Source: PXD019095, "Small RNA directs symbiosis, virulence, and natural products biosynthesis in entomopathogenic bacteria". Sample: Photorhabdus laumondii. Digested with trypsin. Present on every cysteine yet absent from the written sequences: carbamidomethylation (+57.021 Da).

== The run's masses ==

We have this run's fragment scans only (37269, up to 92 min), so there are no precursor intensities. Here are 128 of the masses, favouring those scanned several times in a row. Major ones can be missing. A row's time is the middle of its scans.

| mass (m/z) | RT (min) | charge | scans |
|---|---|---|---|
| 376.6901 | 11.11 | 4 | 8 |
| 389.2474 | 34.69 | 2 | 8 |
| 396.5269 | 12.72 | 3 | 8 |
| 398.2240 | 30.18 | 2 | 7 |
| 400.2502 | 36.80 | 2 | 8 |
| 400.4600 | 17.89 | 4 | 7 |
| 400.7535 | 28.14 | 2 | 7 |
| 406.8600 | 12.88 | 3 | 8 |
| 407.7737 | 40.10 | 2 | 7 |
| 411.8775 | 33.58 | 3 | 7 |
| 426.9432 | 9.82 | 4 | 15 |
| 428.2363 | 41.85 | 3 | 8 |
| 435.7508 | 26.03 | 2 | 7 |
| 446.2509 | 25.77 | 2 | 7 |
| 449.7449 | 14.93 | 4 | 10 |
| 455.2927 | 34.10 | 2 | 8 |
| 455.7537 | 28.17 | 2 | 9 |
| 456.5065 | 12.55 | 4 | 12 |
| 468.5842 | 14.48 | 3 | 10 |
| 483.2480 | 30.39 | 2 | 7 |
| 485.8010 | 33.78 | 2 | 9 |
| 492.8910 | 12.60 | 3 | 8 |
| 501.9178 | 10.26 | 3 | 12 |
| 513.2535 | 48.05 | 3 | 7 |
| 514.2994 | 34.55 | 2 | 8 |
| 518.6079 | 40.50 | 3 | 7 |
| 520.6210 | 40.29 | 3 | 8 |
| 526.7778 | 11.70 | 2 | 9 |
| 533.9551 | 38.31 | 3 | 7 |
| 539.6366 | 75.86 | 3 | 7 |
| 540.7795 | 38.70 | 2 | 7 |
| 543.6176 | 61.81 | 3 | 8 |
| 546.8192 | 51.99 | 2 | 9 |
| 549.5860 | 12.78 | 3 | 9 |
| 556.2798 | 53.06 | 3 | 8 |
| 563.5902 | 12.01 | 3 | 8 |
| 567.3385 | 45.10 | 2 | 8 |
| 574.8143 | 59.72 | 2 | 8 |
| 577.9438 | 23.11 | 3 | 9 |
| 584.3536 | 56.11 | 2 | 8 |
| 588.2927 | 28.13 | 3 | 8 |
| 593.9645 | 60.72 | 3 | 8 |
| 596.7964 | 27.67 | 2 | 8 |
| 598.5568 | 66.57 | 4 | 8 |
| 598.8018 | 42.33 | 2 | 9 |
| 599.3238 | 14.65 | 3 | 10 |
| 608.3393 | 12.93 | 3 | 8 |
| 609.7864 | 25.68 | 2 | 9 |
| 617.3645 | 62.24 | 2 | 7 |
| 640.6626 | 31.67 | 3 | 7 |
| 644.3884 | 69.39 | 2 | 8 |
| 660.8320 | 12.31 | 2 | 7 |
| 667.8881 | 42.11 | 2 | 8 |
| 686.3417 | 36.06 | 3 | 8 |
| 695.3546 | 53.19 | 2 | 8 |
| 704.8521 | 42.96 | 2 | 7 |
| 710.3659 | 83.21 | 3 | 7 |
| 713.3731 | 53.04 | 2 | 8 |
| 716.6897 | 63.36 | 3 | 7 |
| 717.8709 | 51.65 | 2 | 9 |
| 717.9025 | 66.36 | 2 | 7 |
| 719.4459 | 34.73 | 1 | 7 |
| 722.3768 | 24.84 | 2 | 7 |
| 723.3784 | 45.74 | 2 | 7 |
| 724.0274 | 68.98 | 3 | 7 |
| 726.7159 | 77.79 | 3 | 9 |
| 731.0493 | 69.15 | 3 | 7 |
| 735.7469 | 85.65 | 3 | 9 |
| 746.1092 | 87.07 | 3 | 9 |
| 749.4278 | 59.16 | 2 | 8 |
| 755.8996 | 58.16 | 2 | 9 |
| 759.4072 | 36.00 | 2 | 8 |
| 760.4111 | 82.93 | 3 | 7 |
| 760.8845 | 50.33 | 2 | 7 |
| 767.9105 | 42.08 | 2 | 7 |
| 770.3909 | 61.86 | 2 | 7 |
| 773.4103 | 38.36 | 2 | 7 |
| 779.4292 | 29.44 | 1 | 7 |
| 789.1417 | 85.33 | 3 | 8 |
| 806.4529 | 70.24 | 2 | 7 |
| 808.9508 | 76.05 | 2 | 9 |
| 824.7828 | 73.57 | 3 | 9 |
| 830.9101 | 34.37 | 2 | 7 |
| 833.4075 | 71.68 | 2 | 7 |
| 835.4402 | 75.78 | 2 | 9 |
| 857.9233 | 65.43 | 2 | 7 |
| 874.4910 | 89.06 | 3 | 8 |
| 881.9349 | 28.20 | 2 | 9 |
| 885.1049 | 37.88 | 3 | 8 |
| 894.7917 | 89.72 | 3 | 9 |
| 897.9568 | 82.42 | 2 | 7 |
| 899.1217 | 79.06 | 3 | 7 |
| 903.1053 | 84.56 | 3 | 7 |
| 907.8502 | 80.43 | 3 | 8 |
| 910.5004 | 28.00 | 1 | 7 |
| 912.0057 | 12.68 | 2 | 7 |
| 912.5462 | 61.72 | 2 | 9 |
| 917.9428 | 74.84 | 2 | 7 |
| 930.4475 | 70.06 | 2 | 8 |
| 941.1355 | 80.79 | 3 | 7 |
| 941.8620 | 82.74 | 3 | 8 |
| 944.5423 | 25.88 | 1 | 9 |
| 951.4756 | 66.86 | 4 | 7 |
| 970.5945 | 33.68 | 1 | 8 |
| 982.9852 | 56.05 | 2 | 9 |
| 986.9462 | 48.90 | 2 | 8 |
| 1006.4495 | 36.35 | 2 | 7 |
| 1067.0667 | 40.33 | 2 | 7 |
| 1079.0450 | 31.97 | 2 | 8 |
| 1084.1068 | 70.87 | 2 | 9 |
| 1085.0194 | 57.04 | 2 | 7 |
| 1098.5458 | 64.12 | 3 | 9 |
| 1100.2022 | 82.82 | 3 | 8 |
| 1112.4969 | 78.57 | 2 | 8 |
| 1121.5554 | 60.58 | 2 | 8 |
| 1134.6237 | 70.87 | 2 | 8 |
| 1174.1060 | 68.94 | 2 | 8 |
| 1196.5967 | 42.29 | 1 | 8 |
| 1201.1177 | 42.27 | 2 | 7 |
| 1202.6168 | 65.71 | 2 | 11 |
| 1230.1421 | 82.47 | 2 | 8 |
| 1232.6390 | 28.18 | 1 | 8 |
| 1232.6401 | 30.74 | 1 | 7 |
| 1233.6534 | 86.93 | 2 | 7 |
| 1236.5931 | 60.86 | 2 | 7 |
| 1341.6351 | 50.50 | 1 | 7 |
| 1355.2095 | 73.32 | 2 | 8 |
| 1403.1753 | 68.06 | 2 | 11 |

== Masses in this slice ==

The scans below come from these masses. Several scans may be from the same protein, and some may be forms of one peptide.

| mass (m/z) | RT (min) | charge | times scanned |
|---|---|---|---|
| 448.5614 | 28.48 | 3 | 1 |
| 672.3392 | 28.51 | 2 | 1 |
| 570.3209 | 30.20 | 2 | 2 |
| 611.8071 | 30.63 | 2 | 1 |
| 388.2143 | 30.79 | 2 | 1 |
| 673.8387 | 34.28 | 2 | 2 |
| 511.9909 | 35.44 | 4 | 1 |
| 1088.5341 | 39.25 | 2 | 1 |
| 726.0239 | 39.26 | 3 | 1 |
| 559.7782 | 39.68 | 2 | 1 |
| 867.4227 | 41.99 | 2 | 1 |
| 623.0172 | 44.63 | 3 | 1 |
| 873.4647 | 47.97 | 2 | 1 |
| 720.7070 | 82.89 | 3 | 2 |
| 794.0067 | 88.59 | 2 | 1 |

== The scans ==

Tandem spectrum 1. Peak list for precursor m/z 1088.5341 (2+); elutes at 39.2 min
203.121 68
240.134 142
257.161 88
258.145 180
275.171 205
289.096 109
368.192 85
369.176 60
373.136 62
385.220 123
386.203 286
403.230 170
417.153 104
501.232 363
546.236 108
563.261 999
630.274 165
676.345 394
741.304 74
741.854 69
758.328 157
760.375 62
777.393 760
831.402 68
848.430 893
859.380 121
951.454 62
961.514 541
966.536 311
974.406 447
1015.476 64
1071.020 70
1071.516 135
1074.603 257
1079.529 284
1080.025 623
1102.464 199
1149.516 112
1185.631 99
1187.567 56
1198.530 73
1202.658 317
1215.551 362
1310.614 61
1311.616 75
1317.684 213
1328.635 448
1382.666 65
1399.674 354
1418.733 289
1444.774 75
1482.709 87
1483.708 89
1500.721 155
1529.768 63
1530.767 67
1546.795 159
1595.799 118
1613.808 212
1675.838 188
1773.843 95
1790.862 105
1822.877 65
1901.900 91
Top candidate: KEQDEQTDQLLATICQQK (confidence 99%)
Source protein: Fatty acid oxidation complex subunit alpha (fadB, Q7MZ92)
Interpreted peaks: 240.13 = b2-H2O, 257.16 = y2-H2O, 258.15 = b2, 275.17 = y2, 289.10 = CQ internal, 368.19 = b3-H2O, 369.18 = b3-NH3, 373.14 = EQD internal, 385.22 = y3-H2O, 386.20 = b3, 403.23 = y3, 417.15 = CQQ internal, 501.23 = b4, 546.24 = y4-NH3, 563.26 = y4, 630.27 = b5, 676.35 = y5, 741.30 = b6-NH3, 741.85 = b13-H2O²⁺, 758.33 = b6, 777.39 = y6, 831.40 = y7-NH3, 848.43 = y7, 859.38 = b7, 951.45 = b16²⁺, 961.51 = y8, 974.41 = b8, 1015.48 = b17²⁺, 1074.60 = y9, 1079.53 = precursor-H2O²⁺, 1080.03 = precursor-NH3²⁺, 1102.46 = b9, 1185.63 = y10-NH3, 1187.57 = a10, 1198.53 = b10-NH3, 1202.66 = y10, 1215.55 = b10, 1310.61 = b11-H2O, 1311.62 = b11-NH3, 1317.68 = y11, 1328.64 = b11, 1399.67 = b12, 1418.73 = y12, 1482.71 = b13-H2O, 1483.71 = b13-H2O+i, 1500.72 = b13, 1529.77 = y13-NH3, 1530.77 = y13-NH3+i, 1546.80 = y13, 1595.80 = b14-H2O, 1613.81 = b14, 1675.84 = y14, 1773.84 = b15, 1790.86 = y15, 1901.90 = b16

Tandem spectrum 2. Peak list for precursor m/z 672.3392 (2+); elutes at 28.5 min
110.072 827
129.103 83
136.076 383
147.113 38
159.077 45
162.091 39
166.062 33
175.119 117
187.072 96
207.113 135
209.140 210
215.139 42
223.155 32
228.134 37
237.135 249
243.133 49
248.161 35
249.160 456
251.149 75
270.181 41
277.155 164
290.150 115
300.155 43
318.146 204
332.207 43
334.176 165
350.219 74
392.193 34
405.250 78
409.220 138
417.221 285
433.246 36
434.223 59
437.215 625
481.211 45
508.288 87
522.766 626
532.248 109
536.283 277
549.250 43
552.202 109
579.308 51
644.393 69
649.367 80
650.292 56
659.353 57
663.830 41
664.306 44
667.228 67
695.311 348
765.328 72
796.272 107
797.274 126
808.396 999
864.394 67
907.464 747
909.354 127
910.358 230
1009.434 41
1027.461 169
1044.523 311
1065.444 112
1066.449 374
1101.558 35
Top candidate: DAIHVLYDNQR (confidence 99%)
Source protein: Fatty acid oxidation complex subunit alpha (fadB, Q7MZ92)
Interpreted peaks: 110.07 = H immonium, 136.08 = Y immonium, 159.08 = a2, 175.12 = y1, 187.07 = b2, 209.14 = HV-CO internal, 223.16 = IH-CO internal, 237.14 = HV internal, 251.15 = IH internal, 300.16 = b3, 350.22 = IHV internal, 409.22 = a4, 417.22 = y3, 437.22 = b4, 508.29 = a5, 522.77 = y8²⁺, 532.25 = y4, 536.28 = b5, 579.31 = y9²⁺, 649.37 = b6, 663.83 = precursor-NH3²⁺, 695.31 = y5, 808.40 = y6, 907.46 = y7, 1044.52 = y8
Probable second peptide in the scan: YIGVIEDGCCR, charge 2, m/z 671.30; its peaks: 277.16 = b2, 334.18 = b3, 433.25 = b4, 552.20 = y4, 667.23 = y5, 796.27 = y6, 909.35 = y7, 1065.44 = y9

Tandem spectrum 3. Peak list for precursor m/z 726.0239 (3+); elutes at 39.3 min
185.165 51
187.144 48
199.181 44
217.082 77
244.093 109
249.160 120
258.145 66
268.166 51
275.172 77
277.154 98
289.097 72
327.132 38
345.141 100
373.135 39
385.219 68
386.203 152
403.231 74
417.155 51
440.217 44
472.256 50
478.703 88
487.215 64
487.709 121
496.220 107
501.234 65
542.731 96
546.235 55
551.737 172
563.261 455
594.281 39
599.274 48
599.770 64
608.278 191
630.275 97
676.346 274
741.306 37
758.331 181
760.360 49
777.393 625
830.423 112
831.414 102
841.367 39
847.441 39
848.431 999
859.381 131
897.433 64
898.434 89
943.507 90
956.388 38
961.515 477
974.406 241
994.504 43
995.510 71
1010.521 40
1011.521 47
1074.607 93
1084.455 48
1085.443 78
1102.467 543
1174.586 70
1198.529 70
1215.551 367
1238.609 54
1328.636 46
Same neutral mass as scan 1, in a different charge state and at about the same time. Shared peaks include that scan's y2, y3, y4, y5, y6, y7, y8 and y9.
Top candidate: KEQDEQTDQLLATICQQK (confidence 99%)
Source protein: Fatty acid oxidation complex subunit alpha (fadB, Q7MZ92)
Interpreted peaks: 217.08 = TD internal, 244.09 = QD internal, 258.15 = b2, 275.17 = y2, 289.10 = CQ internal, 327.13 = QTD-H2O internal, 345.14 = QTD internal, 373.14 = EQD internal, 385.22 = y3-H2O, 386.20 = b3, 403.23 = y3, 417.16 = CQQ internal, 472.26 = y8-H2O²⁺, 478.70 = b8-H2O²⁺, 487.71 = b8²⁺, 501.23 = b4, 542.73 = b9-H2O²⁺, 546.24 = y4-NH3, 551.74 = b9²⁺, 563.26 = y4, 599.27 = b10-H2O²⁺, 599.77 = b10-NH3²⁺, 608.28 = b10²⁺, 630.28 = b5, 676.35 = y5, 741.31 = b6-NH3, 758.33 = b6, 760.36 = y6-NH3, 777.39 = y6, 830.42 = y7-H2O, 831.41 = y7-H2O+i, 841.37 = b7-H2O, 848.43 = y7, 859.38 = b7, 943.51 = y8-H2O, 956.39 = b8-H2O, 961.52 = y8, 974.41 = b8, 1074.61 = y9, 1084.46 = b9-H2O, 1085.44 = b9-NH3, 1102.47 = b9, 1198.53 = b10-NH3, 1215.55 = b10, 1328.64 = b11

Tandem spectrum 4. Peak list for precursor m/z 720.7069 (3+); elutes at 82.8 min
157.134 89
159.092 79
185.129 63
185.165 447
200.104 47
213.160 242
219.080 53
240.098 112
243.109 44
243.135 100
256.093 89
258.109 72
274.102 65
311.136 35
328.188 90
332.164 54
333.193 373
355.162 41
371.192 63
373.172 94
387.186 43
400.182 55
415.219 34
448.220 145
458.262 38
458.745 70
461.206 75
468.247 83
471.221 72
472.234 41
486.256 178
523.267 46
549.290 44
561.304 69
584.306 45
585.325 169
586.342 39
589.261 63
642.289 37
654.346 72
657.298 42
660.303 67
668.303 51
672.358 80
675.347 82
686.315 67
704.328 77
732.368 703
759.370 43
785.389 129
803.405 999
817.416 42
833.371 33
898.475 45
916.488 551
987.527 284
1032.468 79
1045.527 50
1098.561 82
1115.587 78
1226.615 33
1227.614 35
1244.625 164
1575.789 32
Top candidate: LVDSAVSMLEQAIAGNLDWK (confidence 99%)
Source protein: Fatty acid oxidation complex subunit alpha (fadB, Q7MZ92)
Interpreted peaks: 157.13 = AI-CO internal, 159.09 = W immonium, 185.13 = AI internal, 185.17 = a2, 200.10 = QA internal, 213.16 = b2, 219.08 = SM internal, 240.10 = EQ-H2O internal, 243.11 = AGN internal, 243.14 = LE internal, 256.09 = DSA-H2O internal, 258.11 = EQ internal, 274.10 = DSA internal, 328.19 = b3, 332.16 = SML internal, 333.19 = y2, 371.19 = LEQ internal, 373.17 = VDSA internal, 400.18 = GNLD internal, 415.22 = b4, 448.22 = y3, 458.26 = a5, 458.75 = y8²⁺, 461.21 = SMLE internal, 468.25 = b5-H2O, 486.26 = b5, 549.29 = y10-H2O²⁺, 561.30 = y4, 585.33 = b6, 654.35 = b7-H2O, 672.36 = b7, 675.35 = y5, 732.37 = y6, 785.39 = b8-H2O, 803.41 = b8, 898.48 = b9-H2O, 916.49 = b9, 987.53 = y9, 1045.53 = b10, 1098.56 = y10-NH3, 1115.59 = y10, 1226.62 = b12-H2O, 1227.61 = b12-H2O+i, 1244.63 = b12, 1575.79 = y14

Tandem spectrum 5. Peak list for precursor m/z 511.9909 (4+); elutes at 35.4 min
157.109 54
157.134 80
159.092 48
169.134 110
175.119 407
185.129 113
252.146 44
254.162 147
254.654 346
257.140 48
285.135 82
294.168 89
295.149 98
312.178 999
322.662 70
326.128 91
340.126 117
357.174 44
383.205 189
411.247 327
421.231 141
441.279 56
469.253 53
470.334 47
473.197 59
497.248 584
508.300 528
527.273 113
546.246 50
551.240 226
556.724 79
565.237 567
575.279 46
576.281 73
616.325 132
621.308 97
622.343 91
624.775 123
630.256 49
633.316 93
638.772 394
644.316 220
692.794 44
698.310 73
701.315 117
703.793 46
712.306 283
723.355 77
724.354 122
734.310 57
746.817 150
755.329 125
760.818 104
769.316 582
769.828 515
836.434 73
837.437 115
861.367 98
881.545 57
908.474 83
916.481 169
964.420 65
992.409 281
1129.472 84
Top candidate: RPENFCGMHFFNPVHR (confidence 99%)
Source protein: Fatty acid oxidation complex subunit alpha (fadB, Q7MZ92)
Interpreted peaks: 157.11 = y1-H2O, 175.12 = y1, 254.16 = b2, 254.65 = y4²⁺, 257.14 = y6³⁺, 285.14 = HF internal, 294.17 = y2-H2O, 295.15 = y2-NH3, 312.18 = y2, 322.66 = b5²⁺, 326.13 = GMH internal, 383.21 = b3, 411.25 = y3, 469.25 = a4, 473.20 = GMHF internal, 497.25 = b4, 508.30 = y4, 527.27 = y8²⁺, 546.25 = HFFN internal, 556.72 = b9-NH3²⁺, 565.24 = b9²⁺, 616.33 = a5, 621.31 = y10²⁺, 622.34 = y5, 630.26 = b10-NH3²⁺, 638.77 = b10²⁺, 644.32 = b5, 701.32 = y11²⁺, 703.79 = b11-NH3²⁺, 712.31 = b11²⁺, 760.82 = b12-NH3²⁺, 861.37 = b7, 916.48 = y7, 964.42 = a8, 992.41 = b8, 1129.47 = b9

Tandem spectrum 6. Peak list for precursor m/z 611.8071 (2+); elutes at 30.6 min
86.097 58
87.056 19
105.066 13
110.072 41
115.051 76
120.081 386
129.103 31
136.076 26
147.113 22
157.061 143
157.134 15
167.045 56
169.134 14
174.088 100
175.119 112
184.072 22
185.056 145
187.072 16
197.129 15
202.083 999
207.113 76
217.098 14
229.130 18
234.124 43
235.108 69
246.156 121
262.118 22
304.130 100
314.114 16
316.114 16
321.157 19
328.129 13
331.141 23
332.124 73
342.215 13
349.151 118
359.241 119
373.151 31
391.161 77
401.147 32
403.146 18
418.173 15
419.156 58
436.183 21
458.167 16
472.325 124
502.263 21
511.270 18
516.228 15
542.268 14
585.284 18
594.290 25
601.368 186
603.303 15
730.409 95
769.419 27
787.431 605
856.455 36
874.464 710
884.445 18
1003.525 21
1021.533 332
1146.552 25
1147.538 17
Top candidate: SNFSGEEIIAR (confidence 99%)
Source protein: Fatty acid oxidation complex subunit alpha (fadB, Q7MZ92)
Interpreted peaks: 86.10 = L/I immonium, 87.06 = N immonium, 120.08 = F immonium, 174.09 = a2, 175.12 = y1, 184.07 = b2-H2O, 185.06 = b2-NH3, 187.07 = GE internal, 202.08 = b2, 207.11 = FS-CO internal, 217.10 = FS-H2O internal, 229.13 = y2-NH3, 234.12 = NF-CO internal, 235.11 = FS internal, 246.16 = y2, 262.12 = NF internal, 316.11 = GEE internal, 321.16 = a3, 331.14 = b3-H2O, 332.12 = b3-NH3, 342.22 = y3-NH3, 349.15 = b3, 359.24 = y3, 403.15 = SGEE internal, 418.17 = b4-H2O, 419.16 = b4-NH3, 436.18 = b4, 472.33 = y4, 502.26 = y9-H2O²⁺, 511.27 = y9²⁺, 601.37 = y5, 730.41 = y6, 769.42 = y7-H2O, 787.43 = y7, 856.46 = y8-H2O, 874.46 = y8, 1003.53 = y9-H2O, 1021.53 = y9

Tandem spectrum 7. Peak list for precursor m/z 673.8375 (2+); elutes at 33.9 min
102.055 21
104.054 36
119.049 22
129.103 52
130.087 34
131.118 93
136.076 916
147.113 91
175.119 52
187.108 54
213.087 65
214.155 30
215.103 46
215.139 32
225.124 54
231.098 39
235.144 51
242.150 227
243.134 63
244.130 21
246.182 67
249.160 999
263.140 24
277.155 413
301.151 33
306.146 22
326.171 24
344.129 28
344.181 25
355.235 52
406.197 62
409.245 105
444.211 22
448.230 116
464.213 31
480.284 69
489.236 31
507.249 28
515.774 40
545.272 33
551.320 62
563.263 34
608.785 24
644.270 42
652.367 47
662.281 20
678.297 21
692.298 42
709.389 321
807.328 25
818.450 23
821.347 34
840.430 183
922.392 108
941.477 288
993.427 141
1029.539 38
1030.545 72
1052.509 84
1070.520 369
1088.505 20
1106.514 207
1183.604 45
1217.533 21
Top candidate: YLETMGTAAYVK (confidence 99%)
Source protein: Fatty acid oxidation complex subunit alpha (fadB, Q7MZ92)
Interpreted peaks: 102.06 = E immonium, 104.05 = M immonium, 129.10 = y1-H2O, 130.09 = y1-NH3, 136.08 = Y immonium, 147.11 = y1, 213.09 = ET-H2O internal, 215.14 = LE-CO internal, 225.12 = LE-H2O internal, 231.10 = ET internal, 235.14 = YV-CO internal, 243.13 = LE internal, 244.13 = TAA internal, 246.18 = y2, 249.16 = a2, 263.14 = YV internal, 277.16 = b2, 301.15 = GTAA internal, 306.15 = AAY internal, 326.17 = LET-H2O internal, 344.18 = LET internal, 406.20 = b3, 409.25 = y3, 480.28 = y4, 489.24 = b4-H2O, 507.25 = b4, 551.32 = y5, 652.37 = y6, 709.39 = y7, 840.43 = y8, 941.48 = y9, 1052.51 = y10-H2O, 1070.52 = y10, 1183.60 = y11

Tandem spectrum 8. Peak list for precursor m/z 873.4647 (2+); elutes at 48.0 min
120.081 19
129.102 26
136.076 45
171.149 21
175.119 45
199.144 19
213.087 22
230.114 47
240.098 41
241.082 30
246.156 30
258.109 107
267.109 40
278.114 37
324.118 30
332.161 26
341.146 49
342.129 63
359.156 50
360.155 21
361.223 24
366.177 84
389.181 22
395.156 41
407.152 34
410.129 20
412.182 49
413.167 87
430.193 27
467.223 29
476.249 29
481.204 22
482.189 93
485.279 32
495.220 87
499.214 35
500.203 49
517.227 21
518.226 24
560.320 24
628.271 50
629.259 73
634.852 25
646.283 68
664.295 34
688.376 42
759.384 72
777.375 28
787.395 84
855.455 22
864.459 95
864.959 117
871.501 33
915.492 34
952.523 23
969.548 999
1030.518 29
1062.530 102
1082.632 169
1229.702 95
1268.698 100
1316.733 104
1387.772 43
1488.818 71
Top candidate: QETASFIPLAQTNVAR (confidence 99%)
Source protein: Fatty acid oxidation complex subunit alpha (fadB, Q7MZ92)
Interpreted peaks: 120.08 = F immonium, 175.12 = y1, 230.11 = a2, 240.10 = b2-H2O, 241.08 = b2-NH3, 246.16 = y2, 258.11 = b2, 341.15 = b3-H2O, 342.13 = b3-NH3, 359.16 = b3, 360.16 = b3+i, 412.18 = b4-H2O, 413.17 = b4-NH3, 430.19 = b4, 485.28 = y9²⁺, 499.21 = b5-H2O, 500.20 = b5-NH3, 517.23 = b5, 560.32 = y5, 646.28 = b6-H2O, 664.30 = b6, 688.38 = y6, 777.38 = b7, 864.46 = precursor-H2O²⁺, 864.96 = precursor-H2O²⁺+i, 952.52 = y9-NH3, 969.55 = y9, 1082.63 = y10, 1229.70 = y11, 1316.73 = y12, 1387.77 = y13, 1488.82 = y14

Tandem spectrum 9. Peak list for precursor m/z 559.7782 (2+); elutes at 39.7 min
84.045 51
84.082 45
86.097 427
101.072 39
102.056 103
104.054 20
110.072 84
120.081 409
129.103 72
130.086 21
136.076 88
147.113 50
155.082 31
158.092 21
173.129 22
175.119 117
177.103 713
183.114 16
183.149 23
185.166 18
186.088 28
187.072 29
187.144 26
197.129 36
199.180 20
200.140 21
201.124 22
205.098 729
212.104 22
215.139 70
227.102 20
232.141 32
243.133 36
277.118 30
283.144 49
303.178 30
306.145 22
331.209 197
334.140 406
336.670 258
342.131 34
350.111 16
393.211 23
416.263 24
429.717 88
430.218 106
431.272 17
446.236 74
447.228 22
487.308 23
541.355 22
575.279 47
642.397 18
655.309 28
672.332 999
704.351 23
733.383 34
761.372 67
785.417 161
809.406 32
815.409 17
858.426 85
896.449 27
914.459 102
Top candidate: GFELPEDVGR (confidence 99%)
Source protein: DnaA regulatory inactivator Hda (hda, Q7N3G5)
Interpreted peaks: 84.05 = E-H2O immonium, 86.10 = L/I immonium, 102.06 = E immonium, 120.08 = F immonium, 158.09 = y1-NH3, 175.12 = y1, 177.10 = a2, 205.10 = b2, 215.14 = EL-CO internal, 227.10 = PE internal, 232.14 = y2, 243.13 = EL internal, 277.12 = FE internal, 306.15 = a3, 331.21 = y3, 334.14 = b3, 336.67 = y6²⁺, 342.13 = PED internal, 393.21 = y7²⁺, 446.24 = y4, 447.23 = b4, 575.28 = y5, 655.31 = b6-H2O, 672.33 = y6, 785.42 = y7, 896.45 = y8-H2O, 914.46 = y8

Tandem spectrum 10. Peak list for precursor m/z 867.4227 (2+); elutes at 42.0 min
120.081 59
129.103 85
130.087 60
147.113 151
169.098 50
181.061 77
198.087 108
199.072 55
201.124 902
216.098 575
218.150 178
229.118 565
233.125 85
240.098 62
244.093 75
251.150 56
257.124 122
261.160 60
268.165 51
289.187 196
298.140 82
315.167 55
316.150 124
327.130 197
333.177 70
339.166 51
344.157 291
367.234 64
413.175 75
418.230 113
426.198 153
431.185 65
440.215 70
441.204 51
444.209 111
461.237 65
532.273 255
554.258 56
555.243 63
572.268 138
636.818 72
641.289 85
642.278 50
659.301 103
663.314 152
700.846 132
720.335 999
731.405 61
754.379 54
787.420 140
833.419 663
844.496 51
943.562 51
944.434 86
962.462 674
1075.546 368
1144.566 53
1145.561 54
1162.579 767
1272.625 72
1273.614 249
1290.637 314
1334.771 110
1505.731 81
Top candidate: DISQQSLELGMNEAAK (confidence 99%)
Source protein: Fatty acid oxidation complex subunit alpha (fadB, Q7MZ92)
Interpreted peaks: 129.10 = y1-H2O, 130.09 = y1-NH3, 147.11 = y1, 198.09 = SQ-H2O internal, 201.12 = a2, 216.10 = SQ internal, 218.15 = y2, 229.12 = b2, 244.09 = NE internal, 257.12 = QQ internal, 289.19 = y3, 298.14 = b3-H2O, 316.15 = b3, 344.16 = SQQ internal, 418.23 = y4, 426.20 = b4-H2O, 431.19 = SQQS internal, 444.21 = b4, 532.27 = y5, 554.26 = b5-H2O, 555.24 = b5-NH3, 572.27 = b5, 636.82 = y12-H2O²⁺, 641.29 = b6-H2O, 642.28 = b6-NH3, 659.30 = b6, 663.31 = y6, 700.85 = y13-H2O²⁺, 720.34 = y7, 754.38 = b7-H2O, 833.42 = y8, 962.46 = y9, 1075.55 = y10, 1144.57 = y11-H2O, 1145.56 = y11-NH3, 1162.58 = y11, 1272.63 = y12-H2O, 1273.61 = y12-NH3, 1290.64 = y12, 1505.73 = y14

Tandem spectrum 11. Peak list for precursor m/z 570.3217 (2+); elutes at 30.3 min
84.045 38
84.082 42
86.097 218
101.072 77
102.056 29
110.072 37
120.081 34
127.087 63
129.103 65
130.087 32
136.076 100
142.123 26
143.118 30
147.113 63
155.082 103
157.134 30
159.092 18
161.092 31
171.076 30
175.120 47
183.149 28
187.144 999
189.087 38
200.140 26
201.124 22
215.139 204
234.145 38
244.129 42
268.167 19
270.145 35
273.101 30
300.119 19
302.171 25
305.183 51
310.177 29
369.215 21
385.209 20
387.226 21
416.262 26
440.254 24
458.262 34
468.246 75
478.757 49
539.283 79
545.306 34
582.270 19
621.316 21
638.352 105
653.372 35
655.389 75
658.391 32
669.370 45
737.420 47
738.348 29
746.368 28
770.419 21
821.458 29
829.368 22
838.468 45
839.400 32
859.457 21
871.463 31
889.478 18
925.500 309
Top candidate: TISTVVAYASK (confidence 99%)
Source protein: Fatty acid oxidation complex subunit alpha (fadB, Q7MZ92)
Interpreted peaks: 84.08 = K-NH3 immonium, 86.10 = L/I immonium, 129.10 = y1-H2O, 130.09 = y1-NH3, 136.08 = Y immonium, 147.11 = y1, 187.14 = a2, 201.12 = IS internal, 215.14 = b2, 234.15 = y2, 270.15 = y5²⁺, 302.17 = b3, 305.18 = y3, 369.22 = y7²⁺, 385.21 = b4-H2O, 387.23 = STVV internal, 468.25 = y4, 539.28 = y5, 638.35 = y6, 737.42 = y7, 838.47 = y8, 925.50 = y9
Probable second peptide in the scan: TSEYLEGIAR, charge 2, m/z 569.79; its peaks: 175.12 = y1, 189.09 = b2, 416.26 = y4, 545.31 = y5, 658.39 = y6, 821.46 = y7

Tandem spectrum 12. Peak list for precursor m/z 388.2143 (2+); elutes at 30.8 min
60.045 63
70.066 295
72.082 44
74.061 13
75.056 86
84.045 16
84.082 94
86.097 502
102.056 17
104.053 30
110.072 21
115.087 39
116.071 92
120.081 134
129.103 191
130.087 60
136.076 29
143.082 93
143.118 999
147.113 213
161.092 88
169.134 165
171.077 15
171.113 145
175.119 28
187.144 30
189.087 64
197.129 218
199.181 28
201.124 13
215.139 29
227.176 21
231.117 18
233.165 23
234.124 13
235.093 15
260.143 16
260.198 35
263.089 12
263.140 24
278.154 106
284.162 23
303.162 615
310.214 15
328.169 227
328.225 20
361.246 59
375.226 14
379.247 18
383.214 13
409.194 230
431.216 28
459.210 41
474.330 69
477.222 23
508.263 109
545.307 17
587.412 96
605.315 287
Top candidate: GIPVMMK (confidence 99%)
Source protein: Fatty acid oxidation complex subunit alpha (fadB, Q7MZ92)
Interpreted peaks: 70.07 = P immonium, 72.08 = V immonium, 84.08 = K-NH3 immonium, 86.10 = L/I immonium, 104.05 = M immonium, 129.10 = y1-H2O, 130.09 = y1-NH3, 143.12 = a2, 147.11 = y1, 169.13 = PV-CO internal, 171.11 = b2, 197.13 = PV internal, 231.12 = VM internal, 235.09 = MM-CO internal, 260.14 = y2-H2O, 263.09 = MM internal, 278.15 = y2, 303.16 = y5²⁺, 310.21 = IPV internal, 328.17 = PVM internal, 409.19 = y3, 459.21 = PVMM internal, 508.26 = y4, 605.32 = y5

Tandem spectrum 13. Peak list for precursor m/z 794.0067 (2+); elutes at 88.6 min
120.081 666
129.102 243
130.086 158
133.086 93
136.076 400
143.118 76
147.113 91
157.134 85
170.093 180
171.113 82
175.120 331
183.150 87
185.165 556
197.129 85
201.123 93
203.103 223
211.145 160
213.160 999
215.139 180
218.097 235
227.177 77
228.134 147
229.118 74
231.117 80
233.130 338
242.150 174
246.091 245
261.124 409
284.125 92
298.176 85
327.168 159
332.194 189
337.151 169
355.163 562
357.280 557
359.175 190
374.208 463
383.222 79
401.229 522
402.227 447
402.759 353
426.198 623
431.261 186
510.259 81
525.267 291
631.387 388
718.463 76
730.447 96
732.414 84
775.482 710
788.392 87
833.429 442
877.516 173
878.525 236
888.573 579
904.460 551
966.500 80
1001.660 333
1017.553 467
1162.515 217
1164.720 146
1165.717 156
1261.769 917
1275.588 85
Top candidate: VLLPYLLGFGLLLR (confidence 99%)
Source protein: Fatty acid oxidation complex subunit alpha (fadB, Q7MZ92)
Interpreted peaks: 120.08 = F immonium, 136.08 = Y immonium, 175.12 = y1, 185.17 = a2, 213.16 = b2, 374.21 = LPY internal, 431.26 = LLGF internal, 631.39 = y11²⁺, 718.46 = y6, 775.48 = y7, 888.57 = y8, 1001.66 = y9, 1164.72 = y10, 1165.72 = y10+i, 1261.77 = y11

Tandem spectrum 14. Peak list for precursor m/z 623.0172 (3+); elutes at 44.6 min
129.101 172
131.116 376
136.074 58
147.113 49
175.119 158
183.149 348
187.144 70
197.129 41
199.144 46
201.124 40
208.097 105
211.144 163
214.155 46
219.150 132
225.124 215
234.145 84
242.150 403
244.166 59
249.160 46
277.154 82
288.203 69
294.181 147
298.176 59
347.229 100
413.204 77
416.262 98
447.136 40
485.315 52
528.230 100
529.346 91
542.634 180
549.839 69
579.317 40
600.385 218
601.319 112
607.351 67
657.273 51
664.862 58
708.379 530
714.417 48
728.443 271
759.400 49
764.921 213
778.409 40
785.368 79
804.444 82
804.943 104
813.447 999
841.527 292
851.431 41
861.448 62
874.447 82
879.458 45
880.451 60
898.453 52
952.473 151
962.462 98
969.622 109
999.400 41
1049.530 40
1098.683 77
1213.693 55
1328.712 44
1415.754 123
Top candidate: LQPLSDDEKLQALQLR (confidence 99%)
Source protein: DnaA regulatory inactivator Hda (hda, Q7N3G5)
Interpreted peaks: 175.12 = y1, 183.15 = PL-CO internal, 201.12 = LS internal, 211.14 = PL internal, 214.16 = a2, 225.12 = b2-NH3, 242.15 = b2, 288.20 = y2, 298.18 = PLS internal, 413.20 = PLSD internal, 416.26 = y3, 447.14 = SDDE internal, 485.32 = y8²⁺, 528.23 = PLSDD internal, 529.35 = y4, 542.63 = y14³⁺, 549.84 = y9²⁺, 600.39 = y5, 607.35 = y10²⁺, 657.27 = PLSDDE internal, 664.86 = y11²⁺, 708.38 = y12²⁺, 728.44 = y6, 764.92 = y13²⁺, 804.44 = y14-H2O²⁺, 804.94 = y14-H2O²⁺+i, 813.45 = y14²⁺, 841.53 = y7, 969.62 = y8, 1213.69 = y10, 1328.71 = y11, 1415.75 = y12

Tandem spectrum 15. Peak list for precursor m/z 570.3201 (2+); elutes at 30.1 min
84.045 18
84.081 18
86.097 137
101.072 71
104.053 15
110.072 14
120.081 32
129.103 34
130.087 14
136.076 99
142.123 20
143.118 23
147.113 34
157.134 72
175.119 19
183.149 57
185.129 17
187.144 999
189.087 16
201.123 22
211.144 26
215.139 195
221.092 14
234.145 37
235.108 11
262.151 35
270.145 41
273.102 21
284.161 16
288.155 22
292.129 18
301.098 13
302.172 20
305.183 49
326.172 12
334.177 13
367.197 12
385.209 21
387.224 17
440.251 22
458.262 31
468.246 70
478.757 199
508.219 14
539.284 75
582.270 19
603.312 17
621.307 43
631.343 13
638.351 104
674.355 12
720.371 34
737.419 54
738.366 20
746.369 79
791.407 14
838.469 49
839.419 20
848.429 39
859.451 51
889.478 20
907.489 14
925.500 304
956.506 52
The same precursor as scan 11 and at about the same time. Recurring here: scan 11's y3, y4, y5, y5²⁺, y6, y7, y8 and y9.
Top candidate: TISTVVAYASK (confidence 99%)
Source protein: Fatty acid oxidation complex subunit alpha (fadB, Q7MZ92)
Interpreted peaks: 84.08 = K-NH3 immonium, 86.10 = L/I immonium, 129.10 = y1-H2O, 130.09 = y1-NH3, 136.08 = Y immonium, 147.11 = y1, 187.14 = a2, 189.09 = ST internal, 201.12 = IS internal, 215.14 = b2, 234.15 = y2, 235.11 = AY internal, 270.15 = y5²⁺, 284.16 = b3-H2O, 288.16 = y3-NH3, 302.17 = b3, 305.18 = y3, 334.18 = VAY internal, 385.21 = b4-H2O, 387.22 = STVV internal, 468.25 = y4, 539.28 = y5, 638.35 = y6, 737.42 = y7, 838.47 = y8, 907.49 = y9-H2O, 925.50 = y9

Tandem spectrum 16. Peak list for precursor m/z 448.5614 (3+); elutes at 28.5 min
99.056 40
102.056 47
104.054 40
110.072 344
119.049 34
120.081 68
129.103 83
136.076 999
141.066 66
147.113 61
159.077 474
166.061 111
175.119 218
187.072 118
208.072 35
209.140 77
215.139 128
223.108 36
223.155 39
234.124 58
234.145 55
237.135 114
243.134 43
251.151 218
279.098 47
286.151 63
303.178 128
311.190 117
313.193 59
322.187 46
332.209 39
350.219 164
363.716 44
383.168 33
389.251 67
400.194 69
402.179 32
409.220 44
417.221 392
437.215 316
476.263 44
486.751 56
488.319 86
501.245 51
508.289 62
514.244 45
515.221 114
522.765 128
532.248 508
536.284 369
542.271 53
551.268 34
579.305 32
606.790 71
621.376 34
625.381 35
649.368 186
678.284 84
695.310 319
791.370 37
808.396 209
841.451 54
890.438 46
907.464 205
Same neutral mass as scan 2, in a different charge state and at about the same time. Recurring here: that scan's y1, y3, y4, y5, y6, y7, y8²⁺ and y9²⁺.
Top candidate: DAIHVLYDNQR (confidence 99%)
Source protein: Fatty acid oxidation complex subunit alpha (fadB, Q7MZ92)
Interpreted peaks: 110.07 = H immonium, 136.08 = Y immonium, 159.08 = a2, 175.12 = y1, 187.07 = b2, 209.14 = HV-CO internal, 223.16 = IH-CO internal, 237.14 = HV internal, 251.15 = IH internal, 279.10 = YD internal, 286.15 = y2-NH3, 303.18 = y2, 322.19 = AIH internal, 350.22 = IHV internal, 400.19 = y3-NH3, 409.22 = a4, 417.22 = y3, 437.22 = b4, 508.29 = a5, 514.24 = y4-H2O, 515.22 = y4-NH3, 522.77 = y8²⁺, 532.25 = y4, 536.28 = b5, 579.31 = y9²⁺, 621.38 = a6, 649.37 = b6, 678.28 = y5-NH3, 695.31 = y5, 791.37 = y6-NH3, 808.40 = y6, 890.44 = y7-NH3, 907.46 = y7

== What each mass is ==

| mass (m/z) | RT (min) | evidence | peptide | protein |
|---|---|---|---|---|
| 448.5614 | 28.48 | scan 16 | DAIHVLYDNQR | fadB |
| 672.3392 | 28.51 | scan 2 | DAIHVLYDNQR | fadB |
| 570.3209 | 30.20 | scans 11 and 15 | TISTVVAYASK | fadB |
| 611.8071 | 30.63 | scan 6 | SNFSGEEIIAR | fadB |
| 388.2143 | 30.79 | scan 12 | GIPVMMK | fadB |
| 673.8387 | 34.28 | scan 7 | YLETMGTAAYVK | fadB |
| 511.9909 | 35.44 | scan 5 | RPENFCGMHFFNPVHR | fadB |
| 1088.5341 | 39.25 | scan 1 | KEQDEQTDQLLATICQQK | fadB |
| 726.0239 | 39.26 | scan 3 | KEQDEQTDQLLATICQQK | fadB |
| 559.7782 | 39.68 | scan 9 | GFELPEDVGR | hda |
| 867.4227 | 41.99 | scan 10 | DISQQSLELGMNEAAK | fadB |
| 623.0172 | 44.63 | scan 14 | LQPLSDDEKLQALQLR | hda |
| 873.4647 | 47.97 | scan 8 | QETASFIPLAQTNVAR | fadB |
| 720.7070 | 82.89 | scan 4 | LVDSAVSMLEQAIAGNLDWK | fadB |
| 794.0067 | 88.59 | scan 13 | VLLPYLLGFGLLLR | fadB |

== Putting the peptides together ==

- Scans 1, 2, 3, 4, 5, 6, 7, 8, 10, 11, 12, 13, 15 and 16: 11 peptides of Fatty acid oxidation complex subunit alpha (fadB, Q7MZ92). These scans cover residues 193-212, 272-287, 336-358, 442-457, 473-483, 502-515, 570-580, 602-630 and 674-685 of its 728 residues.
- Scans 9 and 14: 2 peptides of DnaA regulatory inactivator Hda (hda, Q7N3G5). These scans cover residues 162-177 and 182-191 of its 233 residues.